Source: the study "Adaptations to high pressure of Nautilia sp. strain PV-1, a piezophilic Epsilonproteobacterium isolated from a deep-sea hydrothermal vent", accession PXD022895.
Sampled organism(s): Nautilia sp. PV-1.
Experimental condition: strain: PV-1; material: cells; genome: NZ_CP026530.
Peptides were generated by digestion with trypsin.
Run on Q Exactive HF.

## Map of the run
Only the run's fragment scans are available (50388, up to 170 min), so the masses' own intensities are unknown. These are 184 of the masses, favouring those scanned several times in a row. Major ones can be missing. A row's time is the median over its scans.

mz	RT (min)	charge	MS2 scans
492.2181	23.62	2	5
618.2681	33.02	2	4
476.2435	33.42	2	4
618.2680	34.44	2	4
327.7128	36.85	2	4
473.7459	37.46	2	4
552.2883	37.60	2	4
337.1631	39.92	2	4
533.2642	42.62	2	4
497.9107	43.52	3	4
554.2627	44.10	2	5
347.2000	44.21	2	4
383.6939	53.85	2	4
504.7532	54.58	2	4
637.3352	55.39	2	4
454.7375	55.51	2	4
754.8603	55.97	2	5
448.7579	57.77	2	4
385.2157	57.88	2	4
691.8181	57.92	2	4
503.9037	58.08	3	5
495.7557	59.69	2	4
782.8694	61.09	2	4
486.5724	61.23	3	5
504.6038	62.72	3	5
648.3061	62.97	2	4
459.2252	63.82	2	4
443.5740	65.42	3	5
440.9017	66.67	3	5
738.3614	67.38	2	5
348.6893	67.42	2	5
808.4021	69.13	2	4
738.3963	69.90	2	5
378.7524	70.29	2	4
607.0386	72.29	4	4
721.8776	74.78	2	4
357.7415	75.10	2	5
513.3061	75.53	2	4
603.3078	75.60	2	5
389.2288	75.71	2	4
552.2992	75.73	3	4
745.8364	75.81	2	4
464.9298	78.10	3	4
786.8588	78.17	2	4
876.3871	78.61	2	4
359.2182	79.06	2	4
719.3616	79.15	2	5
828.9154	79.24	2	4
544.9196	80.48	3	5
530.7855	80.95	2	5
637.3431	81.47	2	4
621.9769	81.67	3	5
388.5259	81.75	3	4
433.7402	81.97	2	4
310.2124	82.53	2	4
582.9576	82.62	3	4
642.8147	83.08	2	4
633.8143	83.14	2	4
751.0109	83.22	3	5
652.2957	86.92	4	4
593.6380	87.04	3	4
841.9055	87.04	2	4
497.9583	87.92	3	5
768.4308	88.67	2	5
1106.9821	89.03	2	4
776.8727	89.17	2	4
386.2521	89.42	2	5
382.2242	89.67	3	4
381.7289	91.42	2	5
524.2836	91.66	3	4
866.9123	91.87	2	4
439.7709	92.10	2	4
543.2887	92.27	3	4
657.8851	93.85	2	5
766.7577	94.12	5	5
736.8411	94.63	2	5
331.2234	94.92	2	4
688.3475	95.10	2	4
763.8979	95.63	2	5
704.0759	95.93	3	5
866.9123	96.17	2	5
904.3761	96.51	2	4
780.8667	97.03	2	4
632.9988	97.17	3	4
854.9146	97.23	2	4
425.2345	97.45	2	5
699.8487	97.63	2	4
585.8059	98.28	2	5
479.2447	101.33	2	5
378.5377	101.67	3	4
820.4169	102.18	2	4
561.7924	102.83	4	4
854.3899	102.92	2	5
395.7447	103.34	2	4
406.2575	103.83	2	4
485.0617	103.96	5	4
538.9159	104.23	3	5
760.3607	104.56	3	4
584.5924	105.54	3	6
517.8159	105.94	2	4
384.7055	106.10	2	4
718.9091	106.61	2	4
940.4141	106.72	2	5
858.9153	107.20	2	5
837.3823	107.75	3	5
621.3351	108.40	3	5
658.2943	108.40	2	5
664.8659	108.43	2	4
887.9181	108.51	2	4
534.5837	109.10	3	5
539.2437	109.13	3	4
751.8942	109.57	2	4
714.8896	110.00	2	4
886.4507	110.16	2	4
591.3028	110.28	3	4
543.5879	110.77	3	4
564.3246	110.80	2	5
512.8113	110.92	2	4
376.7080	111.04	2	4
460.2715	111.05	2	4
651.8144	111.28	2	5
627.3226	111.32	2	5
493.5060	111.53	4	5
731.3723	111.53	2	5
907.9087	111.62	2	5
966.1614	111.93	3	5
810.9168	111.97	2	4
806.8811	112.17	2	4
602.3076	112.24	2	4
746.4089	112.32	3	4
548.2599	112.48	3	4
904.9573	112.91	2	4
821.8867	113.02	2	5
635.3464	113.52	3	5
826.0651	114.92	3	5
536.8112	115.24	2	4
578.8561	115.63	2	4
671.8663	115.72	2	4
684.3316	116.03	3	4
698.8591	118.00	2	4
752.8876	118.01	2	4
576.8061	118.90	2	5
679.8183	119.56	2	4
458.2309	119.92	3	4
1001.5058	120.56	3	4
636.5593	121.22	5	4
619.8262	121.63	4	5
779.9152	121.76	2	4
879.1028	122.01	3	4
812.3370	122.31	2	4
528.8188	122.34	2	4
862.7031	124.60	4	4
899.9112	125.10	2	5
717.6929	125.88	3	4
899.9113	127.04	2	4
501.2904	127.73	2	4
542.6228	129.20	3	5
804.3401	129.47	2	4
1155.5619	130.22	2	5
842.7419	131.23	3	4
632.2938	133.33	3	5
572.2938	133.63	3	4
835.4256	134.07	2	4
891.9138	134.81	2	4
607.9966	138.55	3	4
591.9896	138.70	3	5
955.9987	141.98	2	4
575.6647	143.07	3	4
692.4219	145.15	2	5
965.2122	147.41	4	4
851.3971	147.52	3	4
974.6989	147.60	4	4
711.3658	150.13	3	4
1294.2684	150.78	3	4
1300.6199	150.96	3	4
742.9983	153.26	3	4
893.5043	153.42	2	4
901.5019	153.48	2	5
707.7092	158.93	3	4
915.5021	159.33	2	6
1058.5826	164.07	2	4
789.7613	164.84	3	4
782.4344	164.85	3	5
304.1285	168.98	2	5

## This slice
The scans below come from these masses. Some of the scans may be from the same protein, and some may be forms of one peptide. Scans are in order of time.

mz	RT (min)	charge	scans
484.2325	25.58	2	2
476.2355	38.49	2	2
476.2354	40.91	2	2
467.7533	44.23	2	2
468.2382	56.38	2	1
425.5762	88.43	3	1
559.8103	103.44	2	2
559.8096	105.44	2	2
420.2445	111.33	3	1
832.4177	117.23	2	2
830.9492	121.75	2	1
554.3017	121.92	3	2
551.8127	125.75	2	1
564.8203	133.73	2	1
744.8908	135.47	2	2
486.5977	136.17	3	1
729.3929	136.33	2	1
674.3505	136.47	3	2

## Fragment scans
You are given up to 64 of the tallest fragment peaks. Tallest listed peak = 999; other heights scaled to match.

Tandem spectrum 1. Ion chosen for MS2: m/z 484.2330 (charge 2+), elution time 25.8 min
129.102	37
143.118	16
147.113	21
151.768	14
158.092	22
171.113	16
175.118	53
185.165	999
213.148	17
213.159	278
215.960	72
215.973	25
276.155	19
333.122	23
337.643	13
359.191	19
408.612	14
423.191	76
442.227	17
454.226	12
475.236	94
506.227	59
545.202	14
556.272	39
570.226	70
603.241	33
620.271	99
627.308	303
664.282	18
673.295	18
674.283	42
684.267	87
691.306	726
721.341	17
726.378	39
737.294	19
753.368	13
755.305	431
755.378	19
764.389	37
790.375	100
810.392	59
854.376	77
Fragment annotation: 129.102 -> y1-H2O, 143.118 -> VA-CO internal, 147.113 -> y1, 171.113 -> VA internal, 185.165 -> a2, 213.159 -> b2, 276.155 -> y2, 333.122 -> ANM[Oxidation] internal, 359.191 -> y3-CH4SO, 423.191 -> y3, 506.227 -> y4-CH4SO, 570.226 -> y4, 620.271 -> y5-CH4SO, 684.267 -> y5, 691.306 -> y6-CH4SO, 737.294 -> y6-H2O, 755.305 -> y6, 790.375 -> y7-CH4SO, 854.376 -> y7
Candidate: LVANM[Oxidation]M[Oxidation]EK, very high, 99%

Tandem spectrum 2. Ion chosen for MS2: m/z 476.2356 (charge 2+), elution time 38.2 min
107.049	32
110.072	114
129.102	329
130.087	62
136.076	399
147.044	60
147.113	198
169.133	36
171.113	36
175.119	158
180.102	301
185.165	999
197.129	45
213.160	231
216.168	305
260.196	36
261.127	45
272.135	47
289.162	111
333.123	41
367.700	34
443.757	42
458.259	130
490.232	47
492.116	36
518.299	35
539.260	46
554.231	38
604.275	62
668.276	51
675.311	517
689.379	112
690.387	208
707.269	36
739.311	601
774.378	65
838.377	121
Against scan 1, this peptide measures about 15.99 Da lighter. Recurring here: that scan's b2 and y1. Moved by the same mass: scan 1's y4 to 554.231, y5 to 668.276, y6 to 739.311, y7 to 838.377.
Fragment annotation: 129.102 -> y1-H2O, 130.087 -> y1-NH3, 147.113 -> y1, 185.165 -> a2, 213.160 -> b2, 333.123 -> ANM[Oxidation] internal, 490.232 -> y4-CH4SO, 554.231 -> y4, 604.275 -> y5-CH4SO, 668.276 -> y5, 675.311 -> y6-CH4SO, 739.311 -> y6, 774.378 -> y7-CH4SO, 838.377 -> y7
Candidate: LVANM[Oxidation]MEK, moderate, 65% or LVANMM[Oxidation]EK, very low, 35%
The doubt is over which residue is modified.

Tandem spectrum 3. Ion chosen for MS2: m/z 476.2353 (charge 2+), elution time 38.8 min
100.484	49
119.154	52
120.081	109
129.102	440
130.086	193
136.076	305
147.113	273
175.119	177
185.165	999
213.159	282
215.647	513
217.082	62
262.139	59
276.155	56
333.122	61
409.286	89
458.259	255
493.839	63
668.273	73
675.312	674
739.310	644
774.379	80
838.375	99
Against scan 1, the neutral mass is about 16.00 Da lighter. Recurring here: that scan's b2, y1 and y2. Moved by the same mass: scan 1's y5 to 668.273, y6 to 739.310, y7 to 838.375.
Fragment annotation: 129.102 -> y1-H2O, 130.086 -> y1-NH3, 147.113 -> y1, 185.165 -> a2, 213.159 -> b2, 276.155 -> y2, 333.122 -> ANM[Oxidation] internal, 668.273 -> y5, 675.312 -> y6-CH4SO, 739.310 -> y6, 774.379 -> y7-CH4SO, 838.375 -> y7
Candidate: LVANM[Oxidation]MEK, low, 60% or LVANMM[Oxidation]EK, low, 40%
The doubt is over which residue is modified.

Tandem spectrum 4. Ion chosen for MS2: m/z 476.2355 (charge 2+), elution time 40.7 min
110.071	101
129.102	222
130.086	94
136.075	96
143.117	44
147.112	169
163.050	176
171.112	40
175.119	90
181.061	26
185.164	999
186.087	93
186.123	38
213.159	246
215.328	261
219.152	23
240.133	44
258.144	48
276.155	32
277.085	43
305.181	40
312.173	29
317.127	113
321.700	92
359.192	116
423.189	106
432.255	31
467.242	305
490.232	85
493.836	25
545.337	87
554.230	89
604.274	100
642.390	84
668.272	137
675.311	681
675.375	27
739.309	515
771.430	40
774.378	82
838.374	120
Against scan 1, the neutral mass is about 16.00 Da lighter. Recurring here: scan 1's b2, y1, y2 and y3. Shifted by that mass: that scan's y4 to 554.230, y5 to 668.272, y6 to 739.309, y7 to 838.374.
Fragment annotation: 129.102 -> y1-H2O, 130.086 -> y1-NH3, 143.117 -> VA-CO internal, 147.112 -> y1, 171.112 -> VA internal, 185.164 -> a2, 186.087 -> AN internal, 213.159 -> b2, 258.144 -> y2-H2O, 276.155 -> y2, 277.085 -> M[Oxidation]E internal, 317.127 -> ANM internal, 359.192 -> y3-CH4SO, 423.189 -> y3, 490.232 -> y4-CH4SO, 554.230 -> y4, 604.274 -> y5-CH4SO, 668.272 -> y5, 675.311 -> y6-CH4SO, 739.309 -> y6, 774.378 -> y7-CH4SO, 838.374 -> y7
Candidate: LVANMM[Oxidation]EK, high, 95%

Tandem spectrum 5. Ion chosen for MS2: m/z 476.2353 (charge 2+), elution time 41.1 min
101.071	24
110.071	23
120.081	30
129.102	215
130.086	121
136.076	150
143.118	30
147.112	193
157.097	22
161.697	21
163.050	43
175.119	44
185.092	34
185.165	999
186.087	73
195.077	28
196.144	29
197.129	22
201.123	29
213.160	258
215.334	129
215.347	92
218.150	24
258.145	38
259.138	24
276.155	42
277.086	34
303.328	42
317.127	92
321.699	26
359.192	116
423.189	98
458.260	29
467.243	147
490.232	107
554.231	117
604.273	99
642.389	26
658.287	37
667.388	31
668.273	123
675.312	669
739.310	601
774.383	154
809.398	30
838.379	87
The same precursor as scan 4 and at about the same time. The peaks in common include scan 4's b2, y1, y2, y3, y4, y5, y6 and y7.
Fragment annotation: 129.102 -> y1-H2O, 130.086 -> y1-NH3, 147.112 -> y1, 185.165 -> a2, 186.087 -> AN internal, 213.160 -> b2, 258.145 -> y2-H2O, 276.155 -> y2, 277.086 -> M[Oxidation]E internal, 317.127 -> ANM internal, 359.192 -> y3-CH4SO, 423.189 -> y3, 490.232 -> y4-CH4SO, 554.231 -> y4, 604.273 -> y5-CH4SO, 668.273 -> y5, 675.312 -> y6-CH4SO, 739.310 -> y6, 774.383 -> y7-CH4SO, 838.379 -> y7
Candidate: LVANMM[Oxidation]EK, high, 95%

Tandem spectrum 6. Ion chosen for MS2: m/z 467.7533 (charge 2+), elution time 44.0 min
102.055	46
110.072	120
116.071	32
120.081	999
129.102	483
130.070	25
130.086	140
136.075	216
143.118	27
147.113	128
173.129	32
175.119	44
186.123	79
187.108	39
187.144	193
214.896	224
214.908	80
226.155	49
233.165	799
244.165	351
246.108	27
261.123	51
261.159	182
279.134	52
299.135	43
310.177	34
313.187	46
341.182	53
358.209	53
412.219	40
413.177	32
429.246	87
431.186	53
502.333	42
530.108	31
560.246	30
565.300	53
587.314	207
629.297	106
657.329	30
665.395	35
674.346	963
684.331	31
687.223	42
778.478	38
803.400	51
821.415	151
Fragment annotation: 120.081 -> Imm-F, 129.102 -> y1-H2O, 130.086 -> y1-NH3, 147.113 -> y1, 226.155 -> y2-H2O, 233.165 -> a2, 244.165 -> y2, 246.108 -> SGT internal, 261.159 -> b2, 341.182 -> y3-NH3, 358.209 -> y3, 412.219 -> y4-NH3, 429.246 -> y4, 587.314 -> y6, 674.346 -> y7, 803.400 -> y8-H2O, 821.415 -> y8
Candidate: LFSGTANPK, very high, 99%

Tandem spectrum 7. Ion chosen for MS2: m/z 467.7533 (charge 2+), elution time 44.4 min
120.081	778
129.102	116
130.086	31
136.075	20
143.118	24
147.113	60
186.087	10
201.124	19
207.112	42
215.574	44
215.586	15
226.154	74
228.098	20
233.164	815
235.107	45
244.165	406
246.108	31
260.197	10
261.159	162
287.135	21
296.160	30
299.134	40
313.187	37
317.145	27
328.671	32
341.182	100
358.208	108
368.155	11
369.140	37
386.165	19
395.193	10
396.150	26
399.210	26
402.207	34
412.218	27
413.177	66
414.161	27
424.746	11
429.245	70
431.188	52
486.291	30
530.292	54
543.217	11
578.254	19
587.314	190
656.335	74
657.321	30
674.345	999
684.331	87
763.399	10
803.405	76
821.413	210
The same precursor as scan 6 and at about the same time. Shared peaks include scan 6's b2, y1, y2, y3, y4, y6, y7 and y8.
Fragment annotation: 120.081 -> Imm-F, 129.102 -> y1-H2O, 130.086 -> y1-NH3, 147.113 -> y1, 186.087 -> AN internal, 207.112 -> FS-CO internal, 226.154 -> y2-H2O, 228.098 -> SGT-H2O internal, 233.164 -> a2, 235.107 -> FS internal, 244.165 -> y2, 246.108 -> SGT internal, 261.159 -> b2, 287.135 -> TAN internal, 317.145 -> SGTA internal, 328.671 -> y7-H2O^2, 341.182 -> y3-NH3, 358.208 -> y3, 402.207 -> y8-H2O^2, 412.218 -> y4-NH3, 429.245 -> y4, 530.292 -> y5, 587.314 -> y6, 656.335 -> y7-H2O, 657.321 -> y7-NH3, 674.345 -> y7, 803.405 -> y8-H2O, 821.413 -> y8
Candidate: LFSGTANPK, very high, 99%

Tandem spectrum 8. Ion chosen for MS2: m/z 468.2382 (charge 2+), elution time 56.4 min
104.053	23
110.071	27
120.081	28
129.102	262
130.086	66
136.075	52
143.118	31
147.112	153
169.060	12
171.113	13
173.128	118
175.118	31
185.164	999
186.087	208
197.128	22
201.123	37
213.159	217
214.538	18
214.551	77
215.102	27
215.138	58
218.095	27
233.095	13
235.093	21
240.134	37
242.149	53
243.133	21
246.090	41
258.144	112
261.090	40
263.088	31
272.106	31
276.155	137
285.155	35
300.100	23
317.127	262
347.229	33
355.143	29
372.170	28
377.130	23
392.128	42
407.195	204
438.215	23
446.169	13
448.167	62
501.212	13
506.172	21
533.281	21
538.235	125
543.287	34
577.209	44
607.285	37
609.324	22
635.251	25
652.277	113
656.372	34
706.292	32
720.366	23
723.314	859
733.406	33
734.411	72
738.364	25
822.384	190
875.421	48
Against scan 5, the neutral mass is about 15.99 Da lighter. Recurring here: that scan's b2, y1 and y2. Shifted by that mass: that scan's y3 to 407.195, y4 to 538.235, y5 to 652.277, y6 to 723.314, y7 to 822.384.
Fragment annotation: 104.053 -> Imm-M, 129.102 -> y1-H2O, 130.086 -> y1-NH3, 143.118 -> VA-CO internal, 147.112 -> y1, 171.113 -> VA internal, 185.164 -> a2, 186.087 -> AN internal, 213.159 -> b2, 218.095 -> NM-CO internal, 233.095 -> ME-CO internal, 235.093 -> MM-CO internal, 246.090 -> NM internal, 258.144 -> y2-H2O, 261.090 -> ME internal, 263.088 -> MM internal, 276.155 -> y2, 285.155 -> VAN internal, 317.127 -> ANM internal, 377.130 -> NMM internal, 392.128 -> MME internal, 407.195 -> y3, 448.167 -> ANMM internal, 506.172 -> NMME internal, 538.235 -> y4, 635.251 -> y5-NH3, 652.277 -> y5, 706.292 -> y6-NH3, 723.314 -> y6, 822.384 -> y7
Candidate: LVANMMEK, very high, 99%
Probable co-eluting peptide: IEGVKHEFDSLK, charge 3, m/z 467.92; its peaks: 243.133 -> b2, 347.229 -> y3, 609.324 -> y5, 738.364 -> y6, 875.421 -> y7

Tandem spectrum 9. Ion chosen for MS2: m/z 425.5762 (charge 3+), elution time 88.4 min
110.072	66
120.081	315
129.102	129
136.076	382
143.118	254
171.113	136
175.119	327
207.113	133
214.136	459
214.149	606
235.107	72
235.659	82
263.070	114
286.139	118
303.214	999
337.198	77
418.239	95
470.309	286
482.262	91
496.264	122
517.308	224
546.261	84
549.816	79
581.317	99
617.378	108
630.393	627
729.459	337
Fragment annotation: 143.118 -> a2, 171.113 -> b2, 175.119 -> y1, 263.070 -> DM[Oxidation] internal, 286.139 -> GLD internal, 303.214 -> y2, 418.239 -> y3, 482.262 -> b5-CH4SO, 496.264 -> y8^2, 517.308 -> y4, 546.261 -> b5, 581.317 -> y10^2, 630.393 -> y5, 729.459 -> y6
Candidate: LGLDM[Oxidation]VIVDKR, very high, 99%

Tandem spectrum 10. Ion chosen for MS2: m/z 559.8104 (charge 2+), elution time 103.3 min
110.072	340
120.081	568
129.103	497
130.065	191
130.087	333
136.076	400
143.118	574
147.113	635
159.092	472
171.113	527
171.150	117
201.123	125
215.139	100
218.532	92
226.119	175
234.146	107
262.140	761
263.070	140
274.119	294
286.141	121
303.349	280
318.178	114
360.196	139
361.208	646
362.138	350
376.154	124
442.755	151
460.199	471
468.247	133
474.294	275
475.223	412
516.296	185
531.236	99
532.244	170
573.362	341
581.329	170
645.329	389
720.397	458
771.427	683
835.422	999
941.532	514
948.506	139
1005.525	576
Relative to scan 9, the neutral mass is about 156.10 Da lighter. Recurring here: that scan's b2. Shifted by that mass: scan 9's y2 to 147.113 (y1 here), y3 to 262.140 (y2 here), y4 to 361.208 (y3 here), y5 to 474.294 (y4 here), y6 to 573.362 (y5 here).
Fragment annotation: 129.103 -> y1-H2O, 130.087 -> y1-NH3, 143.118 -> a2, 147.113 -> y1, 171.113 -> b2, 262.140 -> y2, 263.070 -> DM[Oxidation] internal, 286.141 -> GLD internal, 360.196 -> M[Oxidation]VI internal, 361.208 -> y3, 362.138 -> DM[Oxidation]V internal, 376.154 -> LDM[Oxidation] internal, 474.294 -> y4, 475.223 -> LDM[Oxidation]V internal, 573.362 -> y5, 581.329 -> b6-CH4SO, 645.329 -> b6, 720.397 -> y6, 771.427 -> y7-CH4SO, 835.422 -> y7, 941.532 -> y9-CH4SO, 948.506 -> y8, 1005.525 -> y9
Candidate: LGLDM[Oxidation]VIVDK, very high, 99%

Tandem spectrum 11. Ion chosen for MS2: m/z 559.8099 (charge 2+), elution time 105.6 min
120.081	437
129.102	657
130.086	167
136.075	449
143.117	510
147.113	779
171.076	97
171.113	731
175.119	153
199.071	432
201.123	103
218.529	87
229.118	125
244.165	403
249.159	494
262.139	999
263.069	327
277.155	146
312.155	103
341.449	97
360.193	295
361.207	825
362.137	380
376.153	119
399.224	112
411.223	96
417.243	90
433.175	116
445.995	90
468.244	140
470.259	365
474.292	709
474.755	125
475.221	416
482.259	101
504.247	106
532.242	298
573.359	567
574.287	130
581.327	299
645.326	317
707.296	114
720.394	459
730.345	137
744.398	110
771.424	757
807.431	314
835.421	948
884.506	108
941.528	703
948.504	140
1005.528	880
Same precursor as scan 10, but 2 min later. Shared peaks include that scan's y2, y3, y4, y5, y6, y7, y8 and y9.
Fragment annotation: 129.102 -> y1-H2O, 130.086 -> y1-NH3, 143.117 -> a2, 147.113 -> y1, 171.113 -> b2, 201.123 -> LD-CO internal, 229.118 -> LD internal, 262.139 -> y2, 263.069 -> DM[Oxidation] internal, 360.193 -> M[Oxidation]VI internal, 361.207 -> y3, 362.137 -> DM[Oxidation]V internal, 376.153 -> LDM[Oxidation] internal, 399.224 -> b4, 433.175 -> GLDM[Oxidation] internal, 474.292 -> y4, 474.755 -> y8^2, 475.221 -> LDM[Oxidation]V internal, 482.259 -> b5-CH4SO, 573.359 -> y5, 581.327 -> b6-CH4SO, 645.326 -> b6, 720.394 -> y6, 771.424 -> y7-CH4SO, 835.421 -> y7, 884.506 -> y8-CH4SO, 941.528 -> y9-CH4SO, 948.504 -> y8, 1005.528 -> y9
Candidate: LGLDM[Oxidation]VIVDK, very high, 99%

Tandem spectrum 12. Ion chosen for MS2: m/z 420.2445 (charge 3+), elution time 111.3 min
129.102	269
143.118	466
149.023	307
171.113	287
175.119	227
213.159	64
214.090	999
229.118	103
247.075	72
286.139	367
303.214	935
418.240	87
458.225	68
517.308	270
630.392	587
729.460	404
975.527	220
Compared with scan 9, this peptide measures about 16.00 Da lighter. Shared peaks include that scan's b2, y1, y2, y3, y4, y5 and y6.
Fragment annotation: 143.118 -> a2, 171.113 -> b2, 175.119 -> y1, 213.159 -> VI internal, 229.118 -> LD internal, 247.075 -> DM internal, 286.139 -> GLD internal, 303.214 -> y2, 418.240 -> y3, 517.308 -> y4, 630.392 -> y5, 729.460 -> y6, 975.527 -> y8
Candidate: LGLDMVIVDKR, very high, 99%

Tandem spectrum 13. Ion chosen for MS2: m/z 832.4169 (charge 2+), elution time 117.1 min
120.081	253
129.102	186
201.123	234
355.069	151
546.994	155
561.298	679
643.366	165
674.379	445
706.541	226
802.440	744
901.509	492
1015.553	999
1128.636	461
Fragment annotation: 120.081 -> Imm-F, 201.123 -> SI internal, 561.298 -> y5, 674.379 -> y6, 802.440 -> y7, 901.509 -> y8, 1015.553 -> y9, 1128.636 -> y10
Candidate: FSDGEINVQIGESIR, high, 90%

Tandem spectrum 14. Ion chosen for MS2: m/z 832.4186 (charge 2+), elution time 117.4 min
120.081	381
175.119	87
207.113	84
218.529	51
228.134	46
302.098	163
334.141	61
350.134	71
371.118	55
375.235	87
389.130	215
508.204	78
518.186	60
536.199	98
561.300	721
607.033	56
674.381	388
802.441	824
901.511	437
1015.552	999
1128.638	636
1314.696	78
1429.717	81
Same precursor as scan 13 and at about the same time. Recurring here: scan 13's y5, y6, y7, y8, y9 and y10.
Fragment annotation: 120.081 -> Imm-F, 175.119 -> y1, 207.113 -> a2, 228.134 -> IN internal, 302.098 -> DGE internal, 350.134 -> b3, 375.235 -> y3, 389.130 -> SDGE internal, 508.204 -> a5, 518.186 -> b5-H2O, 536.199 -> b5, 561.300 -> y5, 674.381 -> y6, 802.441 -> y7, 901.511 -> y8, 1015.552 -> y9, 1128.638 -> y10, 1314.696 -> y12, 1429.717 -> y13
Candidate: FSDGEINVQIGESIR, very high, 99%

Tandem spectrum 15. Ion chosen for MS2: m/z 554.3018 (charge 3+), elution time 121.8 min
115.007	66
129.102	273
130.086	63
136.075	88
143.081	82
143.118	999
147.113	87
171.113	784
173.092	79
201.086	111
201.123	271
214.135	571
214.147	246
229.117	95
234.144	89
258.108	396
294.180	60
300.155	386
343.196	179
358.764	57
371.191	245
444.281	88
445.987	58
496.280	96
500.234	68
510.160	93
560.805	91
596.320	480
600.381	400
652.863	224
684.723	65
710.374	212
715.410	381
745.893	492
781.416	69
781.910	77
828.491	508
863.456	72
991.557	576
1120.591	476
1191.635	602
Fragment annotation: 129.102 -> y1-H2O, 130.086 -> y1-NH3, 136.075 -> Imm-Y, 143.081 -> AA internal, 143.118 -> a2, 147.113 -> y1, 171.113 -> b2, 173.092 -> AE-CO internal, 201.086 -> AE internal, 201.123 -> LS internal, 229.117 -> DI internal, 234.144 -> y2, 258.108 -> AAD internal, 300.155 -> ADI internal, 371.191 -> AADI internal, 444.281 -> y4, 496.280 -> y8^2, 560.805 -> y9^2, 596.320 -> y10^2, 600.381 -> y5, 652.863 -> y11^2, 710.374 -> y12^2, 715.410 -> y6, 745.893 -> y13^2, 781.416 -> y14^2, 828.491 -> y7, 991.557 -> y8, 1120.591 -> y9, 1191.635 -> y10
Candidate: VAADIAEYLDRPLSK, very high, 99%

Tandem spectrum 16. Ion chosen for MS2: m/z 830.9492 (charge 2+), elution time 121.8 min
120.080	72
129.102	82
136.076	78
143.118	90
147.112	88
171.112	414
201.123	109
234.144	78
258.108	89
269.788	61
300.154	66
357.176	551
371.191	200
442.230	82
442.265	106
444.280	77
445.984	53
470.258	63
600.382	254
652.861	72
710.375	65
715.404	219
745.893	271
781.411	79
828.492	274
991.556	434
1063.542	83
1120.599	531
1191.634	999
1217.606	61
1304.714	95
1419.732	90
The same neutral mass as scan 15, in a different charge state and at about the same time. Recurring here: that scan's y7, y8, y9, y10, y11^2, y12^2, y13^2 and y14^2.
Fragment annotation: 129.102 -> y1-H2O, 136.076 -> Imm-Y, 143.118 -> a2, 147.112 -> y1, 171.112 -> b2, 201.123 -> LS internal, 234.144 -> y2, 258.108 -> AAD internal, 300.154 -> ADI internal, 357.176 -> b4, 371.191 -> AADI internal, 442.265 -> a5, 444.280 -> y4, 470.258 -> b5, 600.382 -> y5, 652.861 -> y11^2, 710.375 -> y12^2, 715.404 -> y6, 745.893 -> y13^2, 781.411 -> y14^2, 828.492 -> y7, 991.556 -> y8, 1120.599 -> y9, 1191.634 -> y10, 1217.606 -> b11, 1304.714 -> y11, 1419.732 -> y12
Candidate: VAADIAEYLDRPLSK, very high, 99%

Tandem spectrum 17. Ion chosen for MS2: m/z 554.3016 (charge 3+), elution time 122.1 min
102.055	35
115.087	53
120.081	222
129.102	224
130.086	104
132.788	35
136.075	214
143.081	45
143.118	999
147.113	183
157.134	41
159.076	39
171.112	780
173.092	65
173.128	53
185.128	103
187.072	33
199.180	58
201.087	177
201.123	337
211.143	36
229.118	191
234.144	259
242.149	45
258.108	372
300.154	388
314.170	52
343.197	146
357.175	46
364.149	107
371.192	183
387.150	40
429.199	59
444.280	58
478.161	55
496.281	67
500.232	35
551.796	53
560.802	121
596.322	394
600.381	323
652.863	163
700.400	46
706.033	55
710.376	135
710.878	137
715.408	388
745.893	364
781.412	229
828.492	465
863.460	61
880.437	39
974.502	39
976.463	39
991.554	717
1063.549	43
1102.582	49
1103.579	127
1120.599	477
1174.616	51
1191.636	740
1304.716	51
The same precursor as scan 15 and at about the same time. Shared peaks include scan 15's y9, y9^2, y10, y10^2, y11^2, y12^2, y13^2 and y14^2.
Fragment annotation: 102.055 -> Imm-E, 115.087 -> AA-CO internal, 129.102 -> y1-H2O, 130.086 -> y1-NH3, 136.075 -> Imm-Y, 143.081 -> AA internal, 143.118 -> a2, 147.113 -> y1, 157.134 -> IA-CO internal, 159.076 -> AD-CO internal, 171.112 -> b2, 173.092 -> AE-CO internal, 173.128 -> LS-CO internal, 185.128 -> IA internal, 187.072 -> AD internal, 201.087 -> AE internal, 201.123 -> LS internal, 211.143 -> PL internal, 229.118 -> DI internal, 234.144 -> y2, 242.149 -> b3, 258.108 -> AAD internal, 300.154 -> ADI internal, 314.170 -> IAE internal, 357.175 -> b4, 364.149 -> AEY internal, 371.192 -> AADI internal, 429.199 -> DIAE internal, 444.280 -> y4, 496.281 -> y8^2, 551.796 -> y9-H2O^2, 560.802 -> y9^2, 596.322 -> y10^2, 600.381 -> y5, 652.863 -> y11^2, 710.376 -> y12^2, 710.878 -> y12^2 iso1, 715.408 -> y6, 745.893 -> y13^2, 781.412 -> y14^2, 828.492 -> y7, 991.554 -> y8, 1102.582 -> y9-H2O, 1103.579 -> y9-NH3, 1120.599 -> y9, 1174.616 -> y10-NH3, 1191.636 -> y10, 1304.716 -> y11
Candidate: VAADIAEYLDRPLSK, very high, 99%

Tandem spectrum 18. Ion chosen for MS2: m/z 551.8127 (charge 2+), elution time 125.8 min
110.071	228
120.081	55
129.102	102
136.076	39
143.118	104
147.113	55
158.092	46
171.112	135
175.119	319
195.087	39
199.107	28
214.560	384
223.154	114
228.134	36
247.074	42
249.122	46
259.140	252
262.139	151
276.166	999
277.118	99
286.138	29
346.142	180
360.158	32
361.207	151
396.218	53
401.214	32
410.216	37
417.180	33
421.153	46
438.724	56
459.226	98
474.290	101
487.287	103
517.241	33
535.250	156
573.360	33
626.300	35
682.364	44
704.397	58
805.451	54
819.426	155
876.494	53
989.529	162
Compared with scan 11, the neutral mass is about 15.99 Da lighter. The peaks in common include that scan's b2, y1, y2, y3, y4 and y5. Shifted by that mass: scan 11's y6 to 704.397, y7 to 819.426, y9 to 989.529.
Fragment annotation: 129.102 -> y1-H2O, 143.118 -> a2, 147.113 -> y1, 171.112 -> b2, 262.139 -> y2, 286.138 -> GLD internal, 346.142 -> DMV internal, 360.158 -> LDM internal, 361.207 -> y3, 401.214 -> y7-H2O^2, 410.216 -> y7^2, 417.180 -> GLDM internal, 459.226 -> LDMV internal, 474.290 -> y4, 573.360 -> y5, 704.397 -> y6, 819.426 -> y7, 989.529 -> y9
Candidate: LGLDMVIVDK, very high, 99%

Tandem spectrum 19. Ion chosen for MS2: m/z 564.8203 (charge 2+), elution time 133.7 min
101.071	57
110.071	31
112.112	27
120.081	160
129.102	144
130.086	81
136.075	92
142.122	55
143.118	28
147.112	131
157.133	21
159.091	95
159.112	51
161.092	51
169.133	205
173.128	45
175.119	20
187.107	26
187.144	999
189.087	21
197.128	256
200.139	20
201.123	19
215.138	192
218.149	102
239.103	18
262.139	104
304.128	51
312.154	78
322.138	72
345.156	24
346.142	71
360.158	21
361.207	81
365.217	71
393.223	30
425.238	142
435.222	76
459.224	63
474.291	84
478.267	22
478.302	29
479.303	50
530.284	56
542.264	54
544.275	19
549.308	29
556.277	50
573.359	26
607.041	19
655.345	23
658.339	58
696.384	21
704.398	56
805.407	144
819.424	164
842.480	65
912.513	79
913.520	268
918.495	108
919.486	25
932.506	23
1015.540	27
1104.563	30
Compared with scan 18, the neutral mass is about 26.02 Da heavier. Shared peaks include scan 18's y1, y2, y3, y4, y5, y6 and y7. Moved by the same mass: scan 18's b2 to 197.128.
Fragment annotation: 112.112 -> a1, 129.102 -> y1-H2O, 130.086 -> y1-NH3, 147.112 -> y1, 169.133 -> a2, 197.128 -> b2, 262.139 -> y2, 346.142 -> DMV internal, 360.158 -> LDM internal, 361.207 -> y3, 425.238 -> b4, 459.224 -> LDMV internal, 474.291 -> y4, 556.277 -> b5, 573.359 -> y5, 655.345 -> b6, 704.398 -> y6, 819.424 -> y7, 932.506 -> y8
Candidate: [Delta:H(2)C(2)]-LGLDMVIVDK, high, 85%

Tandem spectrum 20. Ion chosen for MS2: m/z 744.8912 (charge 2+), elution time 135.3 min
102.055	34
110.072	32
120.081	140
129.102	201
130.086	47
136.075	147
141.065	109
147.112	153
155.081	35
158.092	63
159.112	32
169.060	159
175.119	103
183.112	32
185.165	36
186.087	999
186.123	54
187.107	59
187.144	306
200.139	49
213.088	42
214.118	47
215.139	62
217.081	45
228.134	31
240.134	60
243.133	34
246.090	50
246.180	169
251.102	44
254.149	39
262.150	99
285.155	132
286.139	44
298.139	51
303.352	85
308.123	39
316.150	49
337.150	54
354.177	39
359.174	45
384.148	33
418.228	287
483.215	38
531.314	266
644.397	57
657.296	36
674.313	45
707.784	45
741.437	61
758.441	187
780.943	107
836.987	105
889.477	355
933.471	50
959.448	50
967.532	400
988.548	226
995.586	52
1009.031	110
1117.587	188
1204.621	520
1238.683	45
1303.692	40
Fragment annotation: 102.055 -> Imm-E, 129.102 -> y1-H2O, 130.086 -> y1-NH3, 147.112 -> y1, 158.092 -> a2, 169.060 -> b2-NH3, 186.087 -> b2, 186.123 -> NV-CO internal, 200.139 -> NI-CO internal, 214.118 -> NV internal, 228.134 -> NI internal, 246.180 -> y2, 285.155 -> b3, 286.139 -> IGD internal, 418.228 -> y4, 531.314 -> y5, 644.397 -> y6, 758.441 -> y7, 1204.621 -> y11, 1303.692 -> y12
Candidate: ANVAEVM[Oxidation]NIIGDVK, very high, 99%

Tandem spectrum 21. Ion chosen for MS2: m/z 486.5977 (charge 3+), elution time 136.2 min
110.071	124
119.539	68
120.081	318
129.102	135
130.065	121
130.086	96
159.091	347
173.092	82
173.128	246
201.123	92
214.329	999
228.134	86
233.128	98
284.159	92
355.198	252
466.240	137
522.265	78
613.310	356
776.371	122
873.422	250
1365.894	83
Fragment annotation: 120.081 -> Imm-F, 173.092 -> TA internal, 173.128 -> a2, 201.123 -> b2, 284.159 -> b3-H2O, 355.198 -> b4-H2O, 466.240 -> y4, 613.310 -> y5, 776.371 -> y6, 873.422 -> y7
Candidate: SITAIVPYFGYAR, high, 90%

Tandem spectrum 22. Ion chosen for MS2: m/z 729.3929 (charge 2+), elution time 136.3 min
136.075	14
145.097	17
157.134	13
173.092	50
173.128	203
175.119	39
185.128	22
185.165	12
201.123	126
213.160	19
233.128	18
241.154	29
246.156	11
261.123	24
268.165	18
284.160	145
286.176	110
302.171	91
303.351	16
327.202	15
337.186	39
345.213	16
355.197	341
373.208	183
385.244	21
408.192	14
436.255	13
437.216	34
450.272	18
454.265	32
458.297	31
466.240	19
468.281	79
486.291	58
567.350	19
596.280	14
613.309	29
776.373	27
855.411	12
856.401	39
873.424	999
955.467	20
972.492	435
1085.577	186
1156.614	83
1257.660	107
Same neutral mass as scan 21, at another charge and at about the same time. The peaks in common include that scan's b2, y4, y5, y6 and y7.
Fragment annotation: 136.075 -> Imm-Y, 145.097 -> TA-CO internal, 157.134 -> AI-CO internal, 173.092 -> TA internal, 173.128 -> a2, 175.119 -> y1, 185.128 -> AI internal, 185.165 -> IV-CO internal, 201.123 -> b2, 213.160 -> IV internal, 233.128 -> PY-CO internal, 246.156 -> y2, 261.123 -> PY internal, 268.165 -> ITA-H2O internal, 284.160 -> b3-H2O, 286.176 -> ITA internal, 302.171 -> b3, 345.213 -> a4, 355.197 -> b4-H2O, 373.208 -> b4, 385.244 -> TAIV internal, 408.192 -> PYF internal, 437.216 -> y7^2, 458.297 -> a5, 466.240 -> y4, 468.281 -> b5-H2O, 486.291 -> b5, 567.350 -> b6-H2O, 596.280 -> y5-NH3, 613.309 -> y5, 776.373 -> y6, 856.401 -> y7-NH3, 873.424 -> y7, 955.467 -> y8-NH3, 972.492 -> y8, 1085.577 -> y9, 1156.614 -> y10, 1257.660 -> y11
Candidate: SITAIVPYFGYAR, very high, 99%

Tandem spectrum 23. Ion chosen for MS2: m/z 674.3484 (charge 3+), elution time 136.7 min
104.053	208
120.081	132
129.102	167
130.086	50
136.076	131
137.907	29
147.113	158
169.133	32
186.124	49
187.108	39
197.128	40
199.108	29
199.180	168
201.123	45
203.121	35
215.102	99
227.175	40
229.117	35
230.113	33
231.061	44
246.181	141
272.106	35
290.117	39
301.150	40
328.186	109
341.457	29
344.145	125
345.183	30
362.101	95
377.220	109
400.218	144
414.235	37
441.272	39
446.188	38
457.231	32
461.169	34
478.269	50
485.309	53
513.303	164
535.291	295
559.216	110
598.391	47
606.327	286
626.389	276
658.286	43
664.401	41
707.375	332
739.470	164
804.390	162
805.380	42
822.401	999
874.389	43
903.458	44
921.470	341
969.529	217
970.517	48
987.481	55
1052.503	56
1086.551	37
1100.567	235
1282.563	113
Fragment annotation: 104.053 -> Imm-M, 129.102 -> y1-H2O, 130.086 -> y1-NH3, 147.113 -> y1, 186.124 -> b2, 187.108 -> DV-CO internal, 199.180 -> IL-CO internal, 201.123 -> ID-CO internal, 215.102 -> DV internal, 227.175 -> IL internal, 229.117 -> ID internal, 230.113 -> TAG internal, 231.061 -> DD internal, 246.181 -> y2, 272.106 -> GTM-H2O internal, 290.117 -> GTM internal, 301.150 -> b3, 328.186 -> DVI internal, 344.145 -> IDD internal, 345.183 -> y7-H2O^2, 362.101 -> DDM internal, 377.220 -> y3, 400.218 -> b4, 441.272 -> DVIL internal, 457.231 -> LIDD internal, 461.169 -> DDMV internal, 478.269 -> y4, 485.309 -> a5, 513.303 -> b5, 535.291 -> y5, 598.391 -> a6, 606.327 -> y6, 626.389 -> b6, 707.375 -> y7, 739.470 -> b7, 804.390 -> y8-H2O, 805.380 -> y8-NH3, 822.401 -> y8, 903.458 -> y9-H2O, 921.470 -> y9, 969.529 -> b9, 1052.503 -> y10, 1100.567 -> b10, 1282.563 -> y12
Candidate: GKDVILIDDMVDTAGTMVK, very high, 99%

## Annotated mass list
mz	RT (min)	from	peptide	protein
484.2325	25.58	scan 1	LVANM[Oxidation]M[Oxidation]EK	prs
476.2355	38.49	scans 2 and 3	LVANM[Oxidation]MEK (site uncertain)	prs
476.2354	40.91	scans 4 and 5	LVANMM[Oxidation]EK	prs
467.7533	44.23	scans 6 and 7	LFSGTANPK	prs
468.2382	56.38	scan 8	LVANMMEK	prs
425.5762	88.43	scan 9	LGLDM[Oxidation]VIVDKR	prs
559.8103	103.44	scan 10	LGLDM[Oxidation]VIVDK	prs
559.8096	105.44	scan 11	LGLDM[Oxidation]VIVDK	prs
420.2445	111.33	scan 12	LGLDMVIVDKR	prs
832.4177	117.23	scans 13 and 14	FSDGEINVQIGESIR	prs
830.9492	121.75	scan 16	VAADIAEYLDRPLSK	prs
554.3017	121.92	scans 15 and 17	VAADIAEYLDRPLSK	prs
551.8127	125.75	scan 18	LGLDMVIVDK	prs
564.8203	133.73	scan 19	[Delta:H(2)C(2)]-LGLDMVIVDK	prs
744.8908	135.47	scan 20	ANVAEVM[Oxidation]NIIGDVK	prs
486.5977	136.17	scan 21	SITAIVPYFGYAR	prs
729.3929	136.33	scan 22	SITAIVPYFGYAR	prs
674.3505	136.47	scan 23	GKDVILIDDMVDTAGTMVK	prs

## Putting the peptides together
- Scans 1, 2, 3, 4, 5, 6, 7, 8, 9, 10, 11, 12, 13, 14, 15, 16, 17, 18, 19, 20, 21, 22 and 23: 9 peptides of Ribose-phosphate pyrophosphokinase (prs, B9L802, Nautilia profundicola). These scans cover residues 5-28, 34-48, 83-95, 110-117, 182-192 and 196-228 of its 308 residues.